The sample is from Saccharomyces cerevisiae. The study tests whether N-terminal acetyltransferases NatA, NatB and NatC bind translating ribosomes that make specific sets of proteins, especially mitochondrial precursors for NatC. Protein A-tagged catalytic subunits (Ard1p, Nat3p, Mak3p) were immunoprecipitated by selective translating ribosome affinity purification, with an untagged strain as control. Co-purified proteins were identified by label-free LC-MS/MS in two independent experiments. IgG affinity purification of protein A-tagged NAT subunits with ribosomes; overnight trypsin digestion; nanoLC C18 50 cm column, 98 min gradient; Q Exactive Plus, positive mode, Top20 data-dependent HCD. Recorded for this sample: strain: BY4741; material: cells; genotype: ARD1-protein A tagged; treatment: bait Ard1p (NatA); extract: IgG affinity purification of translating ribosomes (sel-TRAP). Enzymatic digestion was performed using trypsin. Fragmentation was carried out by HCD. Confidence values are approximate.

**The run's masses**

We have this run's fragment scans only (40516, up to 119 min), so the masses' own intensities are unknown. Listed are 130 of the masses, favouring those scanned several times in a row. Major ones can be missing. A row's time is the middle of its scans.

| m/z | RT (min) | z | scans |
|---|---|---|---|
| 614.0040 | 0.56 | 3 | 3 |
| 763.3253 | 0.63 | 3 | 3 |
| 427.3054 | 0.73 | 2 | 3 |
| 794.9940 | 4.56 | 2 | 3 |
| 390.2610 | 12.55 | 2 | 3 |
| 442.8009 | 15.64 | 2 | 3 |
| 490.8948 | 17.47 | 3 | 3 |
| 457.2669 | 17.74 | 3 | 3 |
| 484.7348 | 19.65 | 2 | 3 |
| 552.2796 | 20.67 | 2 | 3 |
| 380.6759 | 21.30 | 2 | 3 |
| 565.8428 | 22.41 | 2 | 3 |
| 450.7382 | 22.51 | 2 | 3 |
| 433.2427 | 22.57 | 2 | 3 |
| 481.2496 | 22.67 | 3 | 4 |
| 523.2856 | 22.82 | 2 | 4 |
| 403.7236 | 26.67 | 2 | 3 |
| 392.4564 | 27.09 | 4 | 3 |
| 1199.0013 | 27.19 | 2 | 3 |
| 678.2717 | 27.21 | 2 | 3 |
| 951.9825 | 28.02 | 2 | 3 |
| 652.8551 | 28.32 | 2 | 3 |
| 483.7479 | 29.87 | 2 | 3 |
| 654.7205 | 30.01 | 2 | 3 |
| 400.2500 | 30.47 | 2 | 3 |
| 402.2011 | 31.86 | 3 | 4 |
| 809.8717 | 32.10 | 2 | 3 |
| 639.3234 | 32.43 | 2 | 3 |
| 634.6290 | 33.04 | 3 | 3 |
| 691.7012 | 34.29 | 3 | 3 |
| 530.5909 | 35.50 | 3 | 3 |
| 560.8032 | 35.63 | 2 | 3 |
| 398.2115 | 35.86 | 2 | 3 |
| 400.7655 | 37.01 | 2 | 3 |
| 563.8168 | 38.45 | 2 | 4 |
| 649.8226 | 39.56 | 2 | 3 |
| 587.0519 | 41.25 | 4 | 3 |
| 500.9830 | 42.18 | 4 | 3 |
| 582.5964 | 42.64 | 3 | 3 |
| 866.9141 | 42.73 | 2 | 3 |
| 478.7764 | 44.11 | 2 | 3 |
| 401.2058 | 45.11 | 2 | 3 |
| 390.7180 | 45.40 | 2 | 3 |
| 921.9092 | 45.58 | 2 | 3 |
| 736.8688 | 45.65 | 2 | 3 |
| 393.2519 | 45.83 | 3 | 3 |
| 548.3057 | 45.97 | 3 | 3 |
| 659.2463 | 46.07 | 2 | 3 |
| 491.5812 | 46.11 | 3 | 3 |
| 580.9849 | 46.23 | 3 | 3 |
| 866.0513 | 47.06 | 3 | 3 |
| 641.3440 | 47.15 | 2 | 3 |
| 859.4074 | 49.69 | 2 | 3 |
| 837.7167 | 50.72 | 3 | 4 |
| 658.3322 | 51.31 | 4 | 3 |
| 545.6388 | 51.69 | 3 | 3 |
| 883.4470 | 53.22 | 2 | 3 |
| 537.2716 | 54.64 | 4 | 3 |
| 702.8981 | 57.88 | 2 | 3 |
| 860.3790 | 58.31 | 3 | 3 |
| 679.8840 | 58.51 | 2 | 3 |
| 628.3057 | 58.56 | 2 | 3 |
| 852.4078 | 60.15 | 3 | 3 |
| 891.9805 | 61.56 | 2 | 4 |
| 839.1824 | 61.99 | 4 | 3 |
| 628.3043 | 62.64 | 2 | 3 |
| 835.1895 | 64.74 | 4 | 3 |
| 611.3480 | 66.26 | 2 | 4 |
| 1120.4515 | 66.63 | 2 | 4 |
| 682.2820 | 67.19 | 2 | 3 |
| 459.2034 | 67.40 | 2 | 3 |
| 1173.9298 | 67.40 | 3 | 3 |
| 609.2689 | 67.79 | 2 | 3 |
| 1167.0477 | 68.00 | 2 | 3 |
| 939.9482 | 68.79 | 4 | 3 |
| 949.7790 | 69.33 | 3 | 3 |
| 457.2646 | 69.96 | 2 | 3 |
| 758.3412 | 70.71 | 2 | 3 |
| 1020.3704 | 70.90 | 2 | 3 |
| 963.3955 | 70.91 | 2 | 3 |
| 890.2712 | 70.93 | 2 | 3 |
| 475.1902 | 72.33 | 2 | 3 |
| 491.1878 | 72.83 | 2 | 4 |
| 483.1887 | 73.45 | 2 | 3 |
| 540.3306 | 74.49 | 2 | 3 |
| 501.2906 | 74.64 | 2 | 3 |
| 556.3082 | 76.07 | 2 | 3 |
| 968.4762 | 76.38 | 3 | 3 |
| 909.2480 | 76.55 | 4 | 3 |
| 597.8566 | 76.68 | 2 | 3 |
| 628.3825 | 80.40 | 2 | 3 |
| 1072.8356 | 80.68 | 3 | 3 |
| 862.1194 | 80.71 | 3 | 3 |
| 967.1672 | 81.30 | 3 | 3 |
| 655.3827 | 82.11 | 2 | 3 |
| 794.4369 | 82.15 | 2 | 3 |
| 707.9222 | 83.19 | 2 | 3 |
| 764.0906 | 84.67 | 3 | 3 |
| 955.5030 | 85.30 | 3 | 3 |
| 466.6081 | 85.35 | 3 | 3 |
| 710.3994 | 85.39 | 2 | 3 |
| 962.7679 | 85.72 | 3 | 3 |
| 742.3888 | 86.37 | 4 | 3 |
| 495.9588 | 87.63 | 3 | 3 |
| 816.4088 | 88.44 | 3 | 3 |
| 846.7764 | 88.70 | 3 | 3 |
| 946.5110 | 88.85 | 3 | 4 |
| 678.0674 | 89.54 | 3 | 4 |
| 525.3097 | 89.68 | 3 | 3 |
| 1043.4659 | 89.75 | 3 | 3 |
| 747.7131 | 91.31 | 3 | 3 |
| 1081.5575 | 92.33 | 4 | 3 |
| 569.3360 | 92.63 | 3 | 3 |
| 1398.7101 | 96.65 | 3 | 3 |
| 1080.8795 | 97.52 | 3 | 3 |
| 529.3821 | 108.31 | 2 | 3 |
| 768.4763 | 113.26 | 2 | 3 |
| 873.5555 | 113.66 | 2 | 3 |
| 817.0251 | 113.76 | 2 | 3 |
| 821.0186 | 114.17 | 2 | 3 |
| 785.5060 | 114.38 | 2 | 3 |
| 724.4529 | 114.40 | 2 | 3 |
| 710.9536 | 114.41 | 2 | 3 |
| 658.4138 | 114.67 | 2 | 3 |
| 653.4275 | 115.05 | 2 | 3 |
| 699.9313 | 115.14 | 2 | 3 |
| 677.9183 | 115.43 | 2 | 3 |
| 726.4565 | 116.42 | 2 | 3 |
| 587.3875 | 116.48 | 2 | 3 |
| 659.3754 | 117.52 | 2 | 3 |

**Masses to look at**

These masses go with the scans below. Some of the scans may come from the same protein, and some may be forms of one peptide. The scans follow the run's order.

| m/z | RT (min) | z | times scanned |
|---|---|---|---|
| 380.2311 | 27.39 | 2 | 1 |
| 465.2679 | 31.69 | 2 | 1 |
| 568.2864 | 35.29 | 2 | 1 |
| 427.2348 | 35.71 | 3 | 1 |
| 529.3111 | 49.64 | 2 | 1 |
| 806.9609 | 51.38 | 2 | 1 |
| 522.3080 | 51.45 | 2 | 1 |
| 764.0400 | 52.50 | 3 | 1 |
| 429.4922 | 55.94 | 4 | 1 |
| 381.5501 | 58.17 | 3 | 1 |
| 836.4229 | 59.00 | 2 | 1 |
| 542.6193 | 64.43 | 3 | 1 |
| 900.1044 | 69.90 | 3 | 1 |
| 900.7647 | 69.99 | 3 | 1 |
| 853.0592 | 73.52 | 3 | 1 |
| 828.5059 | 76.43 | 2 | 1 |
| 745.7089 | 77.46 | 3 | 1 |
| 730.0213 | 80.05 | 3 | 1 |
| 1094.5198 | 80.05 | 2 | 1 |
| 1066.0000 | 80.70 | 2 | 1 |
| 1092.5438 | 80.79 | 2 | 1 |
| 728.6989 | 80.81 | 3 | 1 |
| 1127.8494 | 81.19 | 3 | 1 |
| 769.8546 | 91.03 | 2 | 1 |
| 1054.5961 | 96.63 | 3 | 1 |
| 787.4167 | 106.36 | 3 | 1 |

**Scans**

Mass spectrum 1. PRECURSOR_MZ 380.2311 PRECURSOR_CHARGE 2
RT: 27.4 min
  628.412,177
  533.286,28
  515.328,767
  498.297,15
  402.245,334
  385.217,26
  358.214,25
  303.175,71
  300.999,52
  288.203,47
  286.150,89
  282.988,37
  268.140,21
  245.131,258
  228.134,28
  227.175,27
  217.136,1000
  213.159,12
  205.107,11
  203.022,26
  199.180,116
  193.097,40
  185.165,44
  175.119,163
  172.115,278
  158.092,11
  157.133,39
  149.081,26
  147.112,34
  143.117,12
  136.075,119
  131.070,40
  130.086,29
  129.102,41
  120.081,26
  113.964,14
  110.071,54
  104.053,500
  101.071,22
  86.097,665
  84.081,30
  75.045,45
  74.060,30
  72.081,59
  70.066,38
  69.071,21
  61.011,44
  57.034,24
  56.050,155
ID: MIVVAAR
Confidence: 0.70
Close rivals: other [0.30]
Identified fragments:
217.136  a2
515.328  y5
86.097  immonium L/I
104.053  immonium M
245.131  b2
628.412  y6
175.119  y1
72.081  immonium V
185.165  IV-CO internal
498.297  y5-NH3
213.159  IV internal
158.092  y1-NH3

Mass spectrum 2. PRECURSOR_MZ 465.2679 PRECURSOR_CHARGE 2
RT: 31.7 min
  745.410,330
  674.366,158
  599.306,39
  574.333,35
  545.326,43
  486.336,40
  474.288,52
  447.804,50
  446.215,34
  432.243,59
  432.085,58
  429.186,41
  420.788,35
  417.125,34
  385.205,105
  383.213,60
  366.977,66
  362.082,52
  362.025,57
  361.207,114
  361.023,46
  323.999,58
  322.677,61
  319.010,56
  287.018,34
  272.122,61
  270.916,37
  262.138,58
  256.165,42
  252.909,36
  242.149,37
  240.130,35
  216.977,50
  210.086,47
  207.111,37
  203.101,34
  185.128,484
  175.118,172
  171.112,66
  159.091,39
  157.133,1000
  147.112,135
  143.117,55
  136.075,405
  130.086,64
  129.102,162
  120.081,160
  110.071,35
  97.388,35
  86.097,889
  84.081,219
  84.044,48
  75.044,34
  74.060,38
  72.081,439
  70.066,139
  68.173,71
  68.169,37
ID: ALAAEIVDK
Confidence: 0.95
Identified fragments:
157.133  a2
86.097  immonium L/I
185.128  b2
72.081  immonium V
745.410  y7
84.081  immonium K-NH3
129.102  y1-H2O
674.366  y6
147.112  y1
361.207  y3
385.205  LAAE internal
130.086  y1-NH3
272.122  AAE internal
262.138  y2
474.288  y4
84.044  immonium E-H2O
256.165  b3

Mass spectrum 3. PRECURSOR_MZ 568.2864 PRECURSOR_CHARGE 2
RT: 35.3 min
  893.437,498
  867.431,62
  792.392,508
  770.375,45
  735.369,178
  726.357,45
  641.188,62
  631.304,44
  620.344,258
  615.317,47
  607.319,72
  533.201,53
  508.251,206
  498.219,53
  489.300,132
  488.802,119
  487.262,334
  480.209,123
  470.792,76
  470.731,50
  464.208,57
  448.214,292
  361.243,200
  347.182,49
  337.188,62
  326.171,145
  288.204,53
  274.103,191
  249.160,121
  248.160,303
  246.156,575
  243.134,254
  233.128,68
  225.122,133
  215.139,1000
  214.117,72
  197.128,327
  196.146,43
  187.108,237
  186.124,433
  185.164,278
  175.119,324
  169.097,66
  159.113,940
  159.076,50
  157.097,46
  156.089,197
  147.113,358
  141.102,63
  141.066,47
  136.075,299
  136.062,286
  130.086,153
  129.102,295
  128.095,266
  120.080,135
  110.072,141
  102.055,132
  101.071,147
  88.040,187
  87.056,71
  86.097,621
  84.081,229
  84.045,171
ID: ELTGDMQLTK
Confidence: 0.99
Identified fragments:
215.139  a2
86.097  immonium L/I
792.392  y7
893.437  y8
147.113  y1
248.160  y2
129.102  y1-H2O
620.344  y5
243.134  b2
84.081  immonium K-NH3
361.243  y3
274.103  TGD internal
88.040  immonium D
735.369  y6
84.045  immonium E-H2O
130.086  y1-NH3
101.071  immonium Q
326.171  b3-H2O
225.122  b2-H2O
489.300  y4
102.055  a1
498.219  b5-H2O

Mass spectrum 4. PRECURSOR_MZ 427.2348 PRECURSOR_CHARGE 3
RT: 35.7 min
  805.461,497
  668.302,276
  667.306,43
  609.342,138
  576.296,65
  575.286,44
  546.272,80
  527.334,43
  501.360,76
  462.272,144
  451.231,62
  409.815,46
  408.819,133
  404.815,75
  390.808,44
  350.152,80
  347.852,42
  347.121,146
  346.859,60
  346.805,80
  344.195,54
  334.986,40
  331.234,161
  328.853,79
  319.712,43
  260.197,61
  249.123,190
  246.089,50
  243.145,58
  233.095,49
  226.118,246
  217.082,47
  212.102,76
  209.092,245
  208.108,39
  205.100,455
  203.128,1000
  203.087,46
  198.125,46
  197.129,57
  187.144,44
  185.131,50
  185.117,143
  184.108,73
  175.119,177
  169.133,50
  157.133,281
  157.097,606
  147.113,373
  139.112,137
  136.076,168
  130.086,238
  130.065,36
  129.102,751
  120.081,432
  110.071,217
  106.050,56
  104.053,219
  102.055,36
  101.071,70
ID: TMNKPVFMAIK
Confidence: 0.99
Identified fragments:
129.102  y1-H2O
805.461  y7
205.100  a2
120.081  immonium F
147.113  y1
130.086  y1-NH3
104.053  immonium M
331.234  y3
462.272  y4
609.342  y5
350.152  FMA internal
546.272  PVFMA internal
260.197  y2
344.195  PVF internal
233.095  b2

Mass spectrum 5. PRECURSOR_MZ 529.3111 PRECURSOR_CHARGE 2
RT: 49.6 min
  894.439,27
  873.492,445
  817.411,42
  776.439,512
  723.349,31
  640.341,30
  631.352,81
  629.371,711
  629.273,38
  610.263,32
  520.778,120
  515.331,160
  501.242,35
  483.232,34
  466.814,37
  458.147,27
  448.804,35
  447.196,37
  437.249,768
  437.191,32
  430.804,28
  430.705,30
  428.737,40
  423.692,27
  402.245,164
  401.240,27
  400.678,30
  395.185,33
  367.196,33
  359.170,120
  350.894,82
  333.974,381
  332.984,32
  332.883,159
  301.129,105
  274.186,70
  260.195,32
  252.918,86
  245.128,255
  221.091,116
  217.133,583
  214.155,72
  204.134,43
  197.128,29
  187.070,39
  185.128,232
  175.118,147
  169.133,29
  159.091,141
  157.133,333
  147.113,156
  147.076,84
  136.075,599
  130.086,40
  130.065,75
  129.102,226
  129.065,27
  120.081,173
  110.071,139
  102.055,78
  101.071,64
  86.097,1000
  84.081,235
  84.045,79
ID: LAPFNIQVR
Confidence: 0.99
Identified fragments:
86.097  immonium L/I
437.249  y7²⁺
629.371  y5
217.133  PF-CO internal
776.439  y6
873.492  y7
157.133  a2
245.128  PF internal
185.128  b2
120.081  immonium F
402.245  y3
515.331  y4
175.118  y1
359.170  PFN internal
84.045  immonium Q-NH3
274.186  y2
101.071  immonium Q
428.737  y7-NH3²⁺

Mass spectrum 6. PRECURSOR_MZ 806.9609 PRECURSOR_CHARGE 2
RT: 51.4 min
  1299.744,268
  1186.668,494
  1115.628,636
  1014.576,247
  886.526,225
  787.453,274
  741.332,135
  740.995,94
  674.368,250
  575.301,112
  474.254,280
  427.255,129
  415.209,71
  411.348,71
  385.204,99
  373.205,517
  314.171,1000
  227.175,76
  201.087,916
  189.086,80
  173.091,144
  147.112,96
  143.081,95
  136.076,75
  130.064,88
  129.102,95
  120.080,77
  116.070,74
ID: AEILATQVIVTTPEK
Confidence: 0.99
Identified fragments:
314.171  b3
201.087  b2
1115.628  y10
373.205  y3
1186.668  y11
474.254  y4
787.453  y7
1299.744  y12
674.368  y6
1014.576  y9
886.526  y8
173.091  a2
427.255  b4
575.301  y5
147.112  y1
129.102  y1-H2O
227.175  IL internal

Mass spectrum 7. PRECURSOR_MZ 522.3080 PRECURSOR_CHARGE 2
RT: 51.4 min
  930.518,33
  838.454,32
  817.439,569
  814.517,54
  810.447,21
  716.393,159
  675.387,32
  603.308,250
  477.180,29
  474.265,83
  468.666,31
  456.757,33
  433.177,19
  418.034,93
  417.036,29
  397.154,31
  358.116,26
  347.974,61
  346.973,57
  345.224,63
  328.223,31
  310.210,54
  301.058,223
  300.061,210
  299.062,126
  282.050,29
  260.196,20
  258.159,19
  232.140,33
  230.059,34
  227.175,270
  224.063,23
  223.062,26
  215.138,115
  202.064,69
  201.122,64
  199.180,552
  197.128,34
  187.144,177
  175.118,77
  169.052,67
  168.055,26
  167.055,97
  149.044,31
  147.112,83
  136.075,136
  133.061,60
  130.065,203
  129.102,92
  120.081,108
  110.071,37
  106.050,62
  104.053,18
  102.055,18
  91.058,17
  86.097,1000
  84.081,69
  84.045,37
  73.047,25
ID: LLTLEEIGR
Confidence: 0.99
Identified fragments:
86.097  immonium L/I
817.439  y7
199.180  a2
227.175  b2
603.308  y5
187.144  LT-CO internal
716.393  y6
215.138  LT internal
474.265  y4
175.118  y1
345.224  y3
310.210  b3-H2O
84.045  immonium E-H2O
197.128  LT-H2O internal
232.140  y2
930.518  y8
456.757  y8-H2O²⁺
328.223  b3
102.055  immonium E

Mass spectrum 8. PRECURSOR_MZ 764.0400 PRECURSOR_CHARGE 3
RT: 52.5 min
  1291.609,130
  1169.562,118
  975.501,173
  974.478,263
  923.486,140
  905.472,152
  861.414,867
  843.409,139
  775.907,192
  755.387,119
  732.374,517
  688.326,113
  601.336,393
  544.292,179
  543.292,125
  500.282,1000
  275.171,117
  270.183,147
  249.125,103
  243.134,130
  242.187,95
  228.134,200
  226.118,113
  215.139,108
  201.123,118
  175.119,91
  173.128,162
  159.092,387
ID: IKDYTFSEQGFIEMTPQQK
Confidence: 0.90
Identified fragments:
500.282  y4
861.414  y7
732.374  y6
601.336  y5
843.409  y7-H2O
243.134  IE internal
1169.562  b10
275.171  y2
226.118  PQ internal
215.139  IE-CO internal
249.125  TF internal
242.187  b2

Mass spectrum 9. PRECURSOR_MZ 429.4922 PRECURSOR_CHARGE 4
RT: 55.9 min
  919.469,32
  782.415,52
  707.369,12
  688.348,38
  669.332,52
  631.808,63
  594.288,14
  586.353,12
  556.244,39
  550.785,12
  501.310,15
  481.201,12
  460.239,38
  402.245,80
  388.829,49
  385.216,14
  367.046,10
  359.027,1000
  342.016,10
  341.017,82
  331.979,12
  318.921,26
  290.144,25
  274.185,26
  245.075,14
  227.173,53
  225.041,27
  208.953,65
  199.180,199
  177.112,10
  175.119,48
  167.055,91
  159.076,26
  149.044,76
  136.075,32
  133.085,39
ID: LLIIDEVHLLHEDR
Confidence: 0.99
Identified fragments:
199.180  a2
631.808  y10²⁺
227.173  b2
782.415  y6
669.332  y5
175.119  y1
556.244  y4
688.348  y11²⁺
460.239  y7²⁺
919.469  y7
290.144  y2
481.201  DEVH internal

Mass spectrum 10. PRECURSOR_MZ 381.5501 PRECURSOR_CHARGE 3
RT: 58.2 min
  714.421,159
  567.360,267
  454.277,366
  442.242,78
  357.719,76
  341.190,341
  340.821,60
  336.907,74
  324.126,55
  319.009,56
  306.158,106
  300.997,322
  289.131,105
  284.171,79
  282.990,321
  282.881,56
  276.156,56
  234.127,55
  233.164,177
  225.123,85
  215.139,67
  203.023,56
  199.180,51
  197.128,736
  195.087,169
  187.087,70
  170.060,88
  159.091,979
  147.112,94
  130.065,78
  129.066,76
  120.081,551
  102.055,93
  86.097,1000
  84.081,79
ID: ELWFLIGHK
Confidence: 0.99
Identified fragments:
86.097  immonium L/I
159.091  immonium W
120.081  immonium F
454.277  y4
341.190  y3
567.360  y5
195.087  GH internal
714.421  y6
147.112  y1
102.055  a1
225.123  b2-H2O
284.171  y2
84.081  immonium K-NH3
442.242  y7-NH3²⁺
357.719  y6²⁺
215.139  a2

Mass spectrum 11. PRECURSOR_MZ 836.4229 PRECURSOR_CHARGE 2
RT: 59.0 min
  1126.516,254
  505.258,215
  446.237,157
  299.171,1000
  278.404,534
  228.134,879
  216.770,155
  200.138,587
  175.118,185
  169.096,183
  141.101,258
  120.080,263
ID: NLAFVEYETVADATK at M+1
Confidence: 0.90
Identified fragments:
299.171  b3
228.134  b2
200.138  a2
120.080  immonium F
1126.516  y10
505.258  y5
446.237  b4

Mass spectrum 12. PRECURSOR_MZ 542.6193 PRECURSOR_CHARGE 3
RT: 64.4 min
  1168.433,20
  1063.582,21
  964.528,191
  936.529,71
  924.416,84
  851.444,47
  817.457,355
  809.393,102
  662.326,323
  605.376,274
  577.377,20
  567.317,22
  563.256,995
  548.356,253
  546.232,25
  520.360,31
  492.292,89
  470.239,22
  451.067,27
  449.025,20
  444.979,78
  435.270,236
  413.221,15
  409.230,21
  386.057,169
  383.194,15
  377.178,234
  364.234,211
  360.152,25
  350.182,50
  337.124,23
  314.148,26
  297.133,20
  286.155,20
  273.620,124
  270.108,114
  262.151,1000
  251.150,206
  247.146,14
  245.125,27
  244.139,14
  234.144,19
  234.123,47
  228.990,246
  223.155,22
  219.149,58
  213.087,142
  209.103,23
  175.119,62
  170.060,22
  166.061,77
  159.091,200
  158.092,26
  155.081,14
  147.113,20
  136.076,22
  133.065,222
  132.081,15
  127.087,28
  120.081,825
ID: IHIALGPDFVWDSR
Confidence: 0.99
Identified fragments:
262.151  y2
563.256  y4
120.081  immonium F
817.457  b8
662.326  y5
605.376  b6
548.356  b5
435.270  b4
377.178  y3
364.234  b3
251.150  b2
159.091  immonium W
964.528  b9
213.087  PD internal
273.620  y4-NH3²⁺
270.108  GPD internal
809.393  y6
924.416  y7
936.529  a9
175.119  y1
219.149  FV-CO internal
520.360  a5
127.087  GP-CO internal
245.125  y2-NH3
158.092  y1-NH3
546.232  y4-NH3
360.152  y3-NH3
223.155  a2
409.230  b8²⁺
286.155  VW internal
383.194  LGPD internal
155.081  GP internal
244.139  y2-H2O
247.146  FV internal

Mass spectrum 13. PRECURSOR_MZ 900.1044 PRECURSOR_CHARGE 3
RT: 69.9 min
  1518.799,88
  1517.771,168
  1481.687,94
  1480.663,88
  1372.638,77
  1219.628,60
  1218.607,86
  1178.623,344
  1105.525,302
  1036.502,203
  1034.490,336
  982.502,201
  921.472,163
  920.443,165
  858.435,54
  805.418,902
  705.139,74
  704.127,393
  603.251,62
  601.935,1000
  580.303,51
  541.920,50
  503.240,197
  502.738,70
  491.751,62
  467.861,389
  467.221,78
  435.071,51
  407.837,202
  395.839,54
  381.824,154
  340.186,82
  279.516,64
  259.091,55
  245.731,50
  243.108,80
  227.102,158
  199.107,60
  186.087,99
ID: KNPFTYGIDWEEIANDPQLYER
Confidence: 0.90
Identified fragments:
805.418  y6
1034.490  y8
1105.525  y9
1036.502  b9
920.443  y7
921.472  b8
1480.663  b12
1218.607  y10
467.221  y3
580.303  y4

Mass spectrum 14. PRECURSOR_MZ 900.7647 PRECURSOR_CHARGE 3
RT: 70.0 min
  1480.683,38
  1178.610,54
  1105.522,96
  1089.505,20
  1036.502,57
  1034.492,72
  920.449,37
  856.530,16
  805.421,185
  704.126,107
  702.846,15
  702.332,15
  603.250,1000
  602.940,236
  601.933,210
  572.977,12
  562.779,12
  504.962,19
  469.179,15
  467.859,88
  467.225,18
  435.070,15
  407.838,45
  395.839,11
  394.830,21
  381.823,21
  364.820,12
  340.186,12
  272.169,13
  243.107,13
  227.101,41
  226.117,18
ID: KNPFTYGIDWEEIANDPQLYER at M+2
Confidence: 0.90
Identified fragments:
805.421  y6
1105.522  y9
1034.492  y8
1036.502  b9
1480.683  b12
920.449  y7
226.117  b2-NH3
467.225  y3

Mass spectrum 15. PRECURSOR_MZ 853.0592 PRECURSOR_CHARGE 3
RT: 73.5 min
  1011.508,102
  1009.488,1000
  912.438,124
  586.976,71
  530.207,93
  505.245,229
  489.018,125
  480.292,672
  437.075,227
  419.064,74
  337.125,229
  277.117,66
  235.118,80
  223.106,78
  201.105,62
ID: YSVESTFTDEFELPMWDPHVK
Confidence: 0.60
Close rivals: other [0.40]
Identified fragments:
1009.488  y8
480.292  y4
505.245  y8²⁺
912.438  y7
530.207  PMWD internal
235.118  PH internal
223.106  a2
277.117  EF internal

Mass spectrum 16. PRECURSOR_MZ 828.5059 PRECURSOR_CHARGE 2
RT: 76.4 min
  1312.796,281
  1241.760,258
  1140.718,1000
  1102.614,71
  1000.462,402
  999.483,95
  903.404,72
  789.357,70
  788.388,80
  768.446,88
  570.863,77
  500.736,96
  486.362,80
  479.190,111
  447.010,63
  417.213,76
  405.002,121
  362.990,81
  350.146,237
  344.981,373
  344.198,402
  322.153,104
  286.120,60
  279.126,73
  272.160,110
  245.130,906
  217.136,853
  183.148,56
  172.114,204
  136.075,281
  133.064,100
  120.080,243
ID: MIVATPIETTILLIK
Confidence: 0.90
Identified fragments:
1140.718  y10
245.130  b2
217.136  a2
344.198  b3
1312.796  y12
1241.760  y11
272.160  VAT internal
486.362  y4
570.863  y10²⁺

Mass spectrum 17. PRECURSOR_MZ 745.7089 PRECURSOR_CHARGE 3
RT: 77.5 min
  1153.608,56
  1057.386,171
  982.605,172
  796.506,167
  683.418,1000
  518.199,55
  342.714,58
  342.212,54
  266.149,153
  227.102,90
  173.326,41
ID: QGYWYEDDPVSVLPGLQLR
Confidence: 0.60
Close rivals: other [0.40]
Identified fragments:
683.418  y6
982.605  y9
1057.386  b8
796.506  y7
518.199  b4-NH3
342.212  y6²⁺

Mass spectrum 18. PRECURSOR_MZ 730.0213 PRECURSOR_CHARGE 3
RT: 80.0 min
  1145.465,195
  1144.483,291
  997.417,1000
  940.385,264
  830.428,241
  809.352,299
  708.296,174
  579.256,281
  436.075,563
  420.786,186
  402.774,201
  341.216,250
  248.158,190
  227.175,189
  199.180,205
ID: LLNVFDQLTFGMTESEDTK
Confidence: 0.99
Identified fragments:
997.417  y9
809.352  y7
1144.483  y10
579.256  y5
940.385  y8
341.216  b3
830.428  b7
199.180  a2
248.158  y2
227.175  b2
708.296  y6

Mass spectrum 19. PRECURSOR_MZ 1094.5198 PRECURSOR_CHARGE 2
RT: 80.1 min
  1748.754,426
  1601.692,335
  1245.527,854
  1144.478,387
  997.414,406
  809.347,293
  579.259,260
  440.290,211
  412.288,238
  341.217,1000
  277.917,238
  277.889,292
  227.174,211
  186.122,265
Same neutral mass as scan 18, at another charge and at about the same time. The peaks in common include scan 18's b2, b3, y5, y7, y9 and y10.
ID: LLNVFDQLTFGMTESEDTK
Confidence: 0.90
Identified fragments:
341.217  b3
1245.527  y11
1748.754  y15
997.414  y9
1144.478  y10
1601.692  y14
809.347  y7
579.259  y5
412.288  a4
440.290  b4
227.174  b2

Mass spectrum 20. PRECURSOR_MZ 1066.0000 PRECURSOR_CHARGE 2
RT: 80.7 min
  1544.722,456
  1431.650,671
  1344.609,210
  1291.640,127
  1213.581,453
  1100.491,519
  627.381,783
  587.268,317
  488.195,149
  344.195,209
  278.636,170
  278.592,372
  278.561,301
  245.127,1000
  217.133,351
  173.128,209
ID: ATEADVLSMISMSSEFDGIK
Confidence: 0.90
Identified fragments:
1431.650  y13
1100.491  y10
1544.722  y14
1213.581  y11
587.268  b6
1344.609  y12
488.195  b5

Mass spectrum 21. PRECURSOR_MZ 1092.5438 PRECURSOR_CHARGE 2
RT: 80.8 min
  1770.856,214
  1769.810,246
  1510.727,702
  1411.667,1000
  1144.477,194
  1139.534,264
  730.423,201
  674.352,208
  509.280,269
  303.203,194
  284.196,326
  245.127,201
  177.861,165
ID: LLGMSTAVSNAYDMAGWLGVK
Confidence: 0.90
Identified fragments:
1411.667  y13
1510.727  y14
284.196  b3
1139.534  y10
674.352  b7
730.423  y7
303.203  y3

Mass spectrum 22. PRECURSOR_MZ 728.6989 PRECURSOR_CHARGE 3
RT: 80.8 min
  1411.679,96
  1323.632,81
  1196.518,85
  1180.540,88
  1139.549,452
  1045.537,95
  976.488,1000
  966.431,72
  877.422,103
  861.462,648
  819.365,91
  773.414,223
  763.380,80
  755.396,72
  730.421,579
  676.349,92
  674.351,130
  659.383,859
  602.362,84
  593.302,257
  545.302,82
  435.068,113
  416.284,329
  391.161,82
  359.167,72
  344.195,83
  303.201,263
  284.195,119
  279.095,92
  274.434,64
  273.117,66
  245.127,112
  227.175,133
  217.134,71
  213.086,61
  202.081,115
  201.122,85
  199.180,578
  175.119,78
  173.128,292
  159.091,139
Same neutral mass as scan 21, at another charge and at about the same time. Shared peaks include that scan's b3, b7, y3, y7 and y10.
ID: LLGMSTAVSNAYDMAGWLGVK
Confidence: 0.99
Identified fragments:
976.488  y9
659.383  y6
861.462  y8
730.421  y7
199.180  a2
1139.549  y10
416.284  y4
303.201  y3
773.414  b8
159.091  immonium W
227.175  b2
674.351  b7
284.195  b3
202.081  SN internal
1045.537  b11
279.095  YD internal
602.362  y5
391.161  MSTA internal
1323.632  b13
273.117  SNA internal

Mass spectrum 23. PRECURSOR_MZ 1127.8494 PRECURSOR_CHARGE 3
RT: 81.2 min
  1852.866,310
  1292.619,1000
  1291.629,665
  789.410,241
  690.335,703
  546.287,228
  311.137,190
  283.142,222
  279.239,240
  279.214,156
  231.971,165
ID: YFNPMQTMTFYTLYNTNENAFVGSPTGSGK at M+1
Confidence: 0.55
Close rivals: other [0.45]
Identified fragments:
690.335  y8
789.410  y9
546.287  y6
283.142  a2
311.137  b2

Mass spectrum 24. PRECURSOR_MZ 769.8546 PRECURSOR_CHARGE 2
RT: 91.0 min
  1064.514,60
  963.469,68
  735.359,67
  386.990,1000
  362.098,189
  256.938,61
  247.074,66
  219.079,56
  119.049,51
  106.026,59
ID: DMDLTDILQMMGR
Confidence: 0.90
Identified fragments:
362.098  b3
963.469  y8
735.359  y6
247.074  b2
1064.514  y9
219.079  a2

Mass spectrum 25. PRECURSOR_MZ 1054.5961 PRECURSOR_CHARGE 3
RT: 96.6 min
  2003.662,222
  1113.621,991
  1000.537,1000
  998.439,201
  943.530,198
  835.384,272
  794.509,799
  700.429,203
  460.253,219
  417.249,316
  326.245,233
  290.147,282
ID: VLLIQNLPSGTTEQLLSQILGNEALVEIR
Confidence: 0.90
Identified fragments:
1000.537  y9
1113.621  y10
794.509  b7
417.249  y3
326.245  b3
700.429  y6
943.530  y8

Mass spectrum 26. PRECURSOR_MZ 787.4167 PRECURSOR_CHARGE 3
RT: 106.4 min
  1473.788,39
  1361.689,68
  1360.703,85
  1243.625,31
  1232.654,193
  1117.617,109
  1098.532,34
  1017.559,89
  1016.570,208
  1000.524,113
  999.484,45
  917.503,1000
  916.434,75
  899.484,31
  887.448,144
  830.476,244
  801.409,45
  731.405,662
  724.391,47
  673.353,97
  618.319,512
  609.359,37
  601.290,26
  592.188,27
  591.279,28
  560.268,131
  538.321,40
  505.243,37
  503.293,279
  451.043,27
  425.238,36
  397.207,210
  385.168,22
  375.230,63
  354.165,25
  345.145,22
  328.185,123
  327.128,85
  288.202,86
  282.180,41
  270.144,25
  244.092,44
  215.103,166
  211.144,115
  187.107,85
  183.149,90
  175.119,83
ID: VDLPIADYIQDTVSVLDQSLR
Confidence: 0.99
Identified fragments:
917.503  y8
731.405  y6
618.319  y5
503.293  y4
830.476  y7
397.207  PIAD internal
1016.570  y9
1232.654  y11
215.103  b2
887.448  b8
560.268  PIADY internal
328.185  b3
211.144  LP internal
1000.524  b9
1117.617  y10
673.353  PIADYI internal
183.149  LP-CO internal
288.202  y2
1360.703  y12
187.107  a2
175.119  y1
375.230  y3
724.391  b7
244.092  QD internal
282.180  PIA internal
538.321  b5
1473.788  y13
609.359  b6
425.238  b4
899.484  y8-H2O
1243.625  b11
601.290  y5-NH3

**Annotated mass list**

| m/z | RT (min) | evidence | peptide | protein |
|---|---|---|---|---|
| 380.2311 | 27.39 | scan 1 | MIVVAAR (uncertain) | SLH1, if the peptide is right |
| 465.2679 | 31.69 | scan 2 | ALAAEIVDK | SLH1 |
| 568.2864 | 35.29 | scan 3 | ELTGDMQLTK | SLH1 |
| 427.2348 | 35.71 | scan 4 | TMNKPVFMAIK | SLH1 |
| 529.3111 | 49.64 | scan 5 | LAPFNIQVR | SLH1 |
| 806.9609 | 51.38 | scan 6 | AEILATQVIVTTPEK | SLH1 |
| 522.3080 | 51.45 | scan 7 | LLTLEEIGR | SLH1 |
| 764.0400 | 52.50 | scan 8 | IKDYTFSEQGFIEMTPQQK | SLH1 |
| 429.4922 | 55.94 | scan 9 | LLIIDEVHLLHEDR | SLH1 |
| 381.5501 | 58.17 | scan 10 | ELWFLIGHK | SLH1 |
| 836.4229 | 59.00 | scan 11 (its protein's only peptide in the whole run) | NLAFVEYETVADATK at M+1 | MUD1 (rests on one peptide) |
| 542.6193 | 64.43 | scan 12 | IHIALGPDFVWDSR | SLH1 |
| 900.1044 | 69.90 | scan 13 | KNPFTYGIDWEEIANDPQLYER | SLH1 |
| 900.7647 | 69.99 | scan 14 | KNPFTYGIDWEEIANDPQLYER at M+2 | SLH1 |
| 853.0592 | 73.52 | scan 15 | YSVESTFTDEFELPMWDPHVK (uncertain) | SLH1, if the peptide is right |
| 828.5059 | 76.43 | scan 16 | MIVATPIETTILLIK | SLH1 |
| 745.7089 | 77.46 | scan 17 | QGYWYEDDPVSVLPGLQLR (uncertain) | SLH1, if the peptide is right |
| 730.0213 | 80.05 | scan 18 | LLNVFDQLTFGMTESEDTK | SLH1 |
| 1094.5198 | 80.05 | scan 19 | LLNVFDQLTFGMTESEDTK | SLH1 |
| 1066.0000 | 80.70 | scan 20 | ATEADVLSMISMSSEFDGIK | SLH1 |
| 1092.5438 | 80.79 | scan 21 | LLGMSTAVSNAYDMAGWLGVK | SLH1 |
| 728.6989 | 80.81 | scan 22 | LLGMSTAVSNAYDMAGWLGVK | SLH1 |
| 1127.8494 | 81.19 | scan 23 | YFNPMQTMTFYTLYNTNENAFVGSPTGSGK at M+1 (uncertain) | SLH1, if the peptide is right |
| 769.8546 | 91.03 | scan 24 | DMDLTDILQMMGR | SLH1 |
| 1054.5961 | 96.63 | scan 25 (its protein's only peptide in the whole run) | VLLIQNLPSGTTEQLLSQILGNEALVEIR | MUD1 (rests on one peptide) |
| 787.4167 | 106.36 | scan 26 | VDLPIADYIQDTVSVLDQSLR | SLH1 |

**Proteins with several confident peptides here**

- Scans 2, 3, 4, 5, 6, 7, 8, 9, 10, 12, 13, 14, 16, 18, 19, 20, 21, 22, 24 and 26: 17 peptides of RQC trigger complex helicase SLH1 (SLH1, P53327). These scans cover residues 158-172, 357-365, 370-403, 423-436, 745-766, 823-842, 1014-1027, 1299-1319, 1354-1364, 1492-1504, 1723-1743, 1793-1811, 1815-1823, 1829-1847 and 1902-1910 of its 1967 residues. Scans 1, 15, 17 and 23 may belong here too.
- Scans 11 and 25: 2 peptides of U1 small nuclear ribonucleoprotein A (MUD1, P32605). These scans cover residues 228-256 and 262-276 of its 298 residues.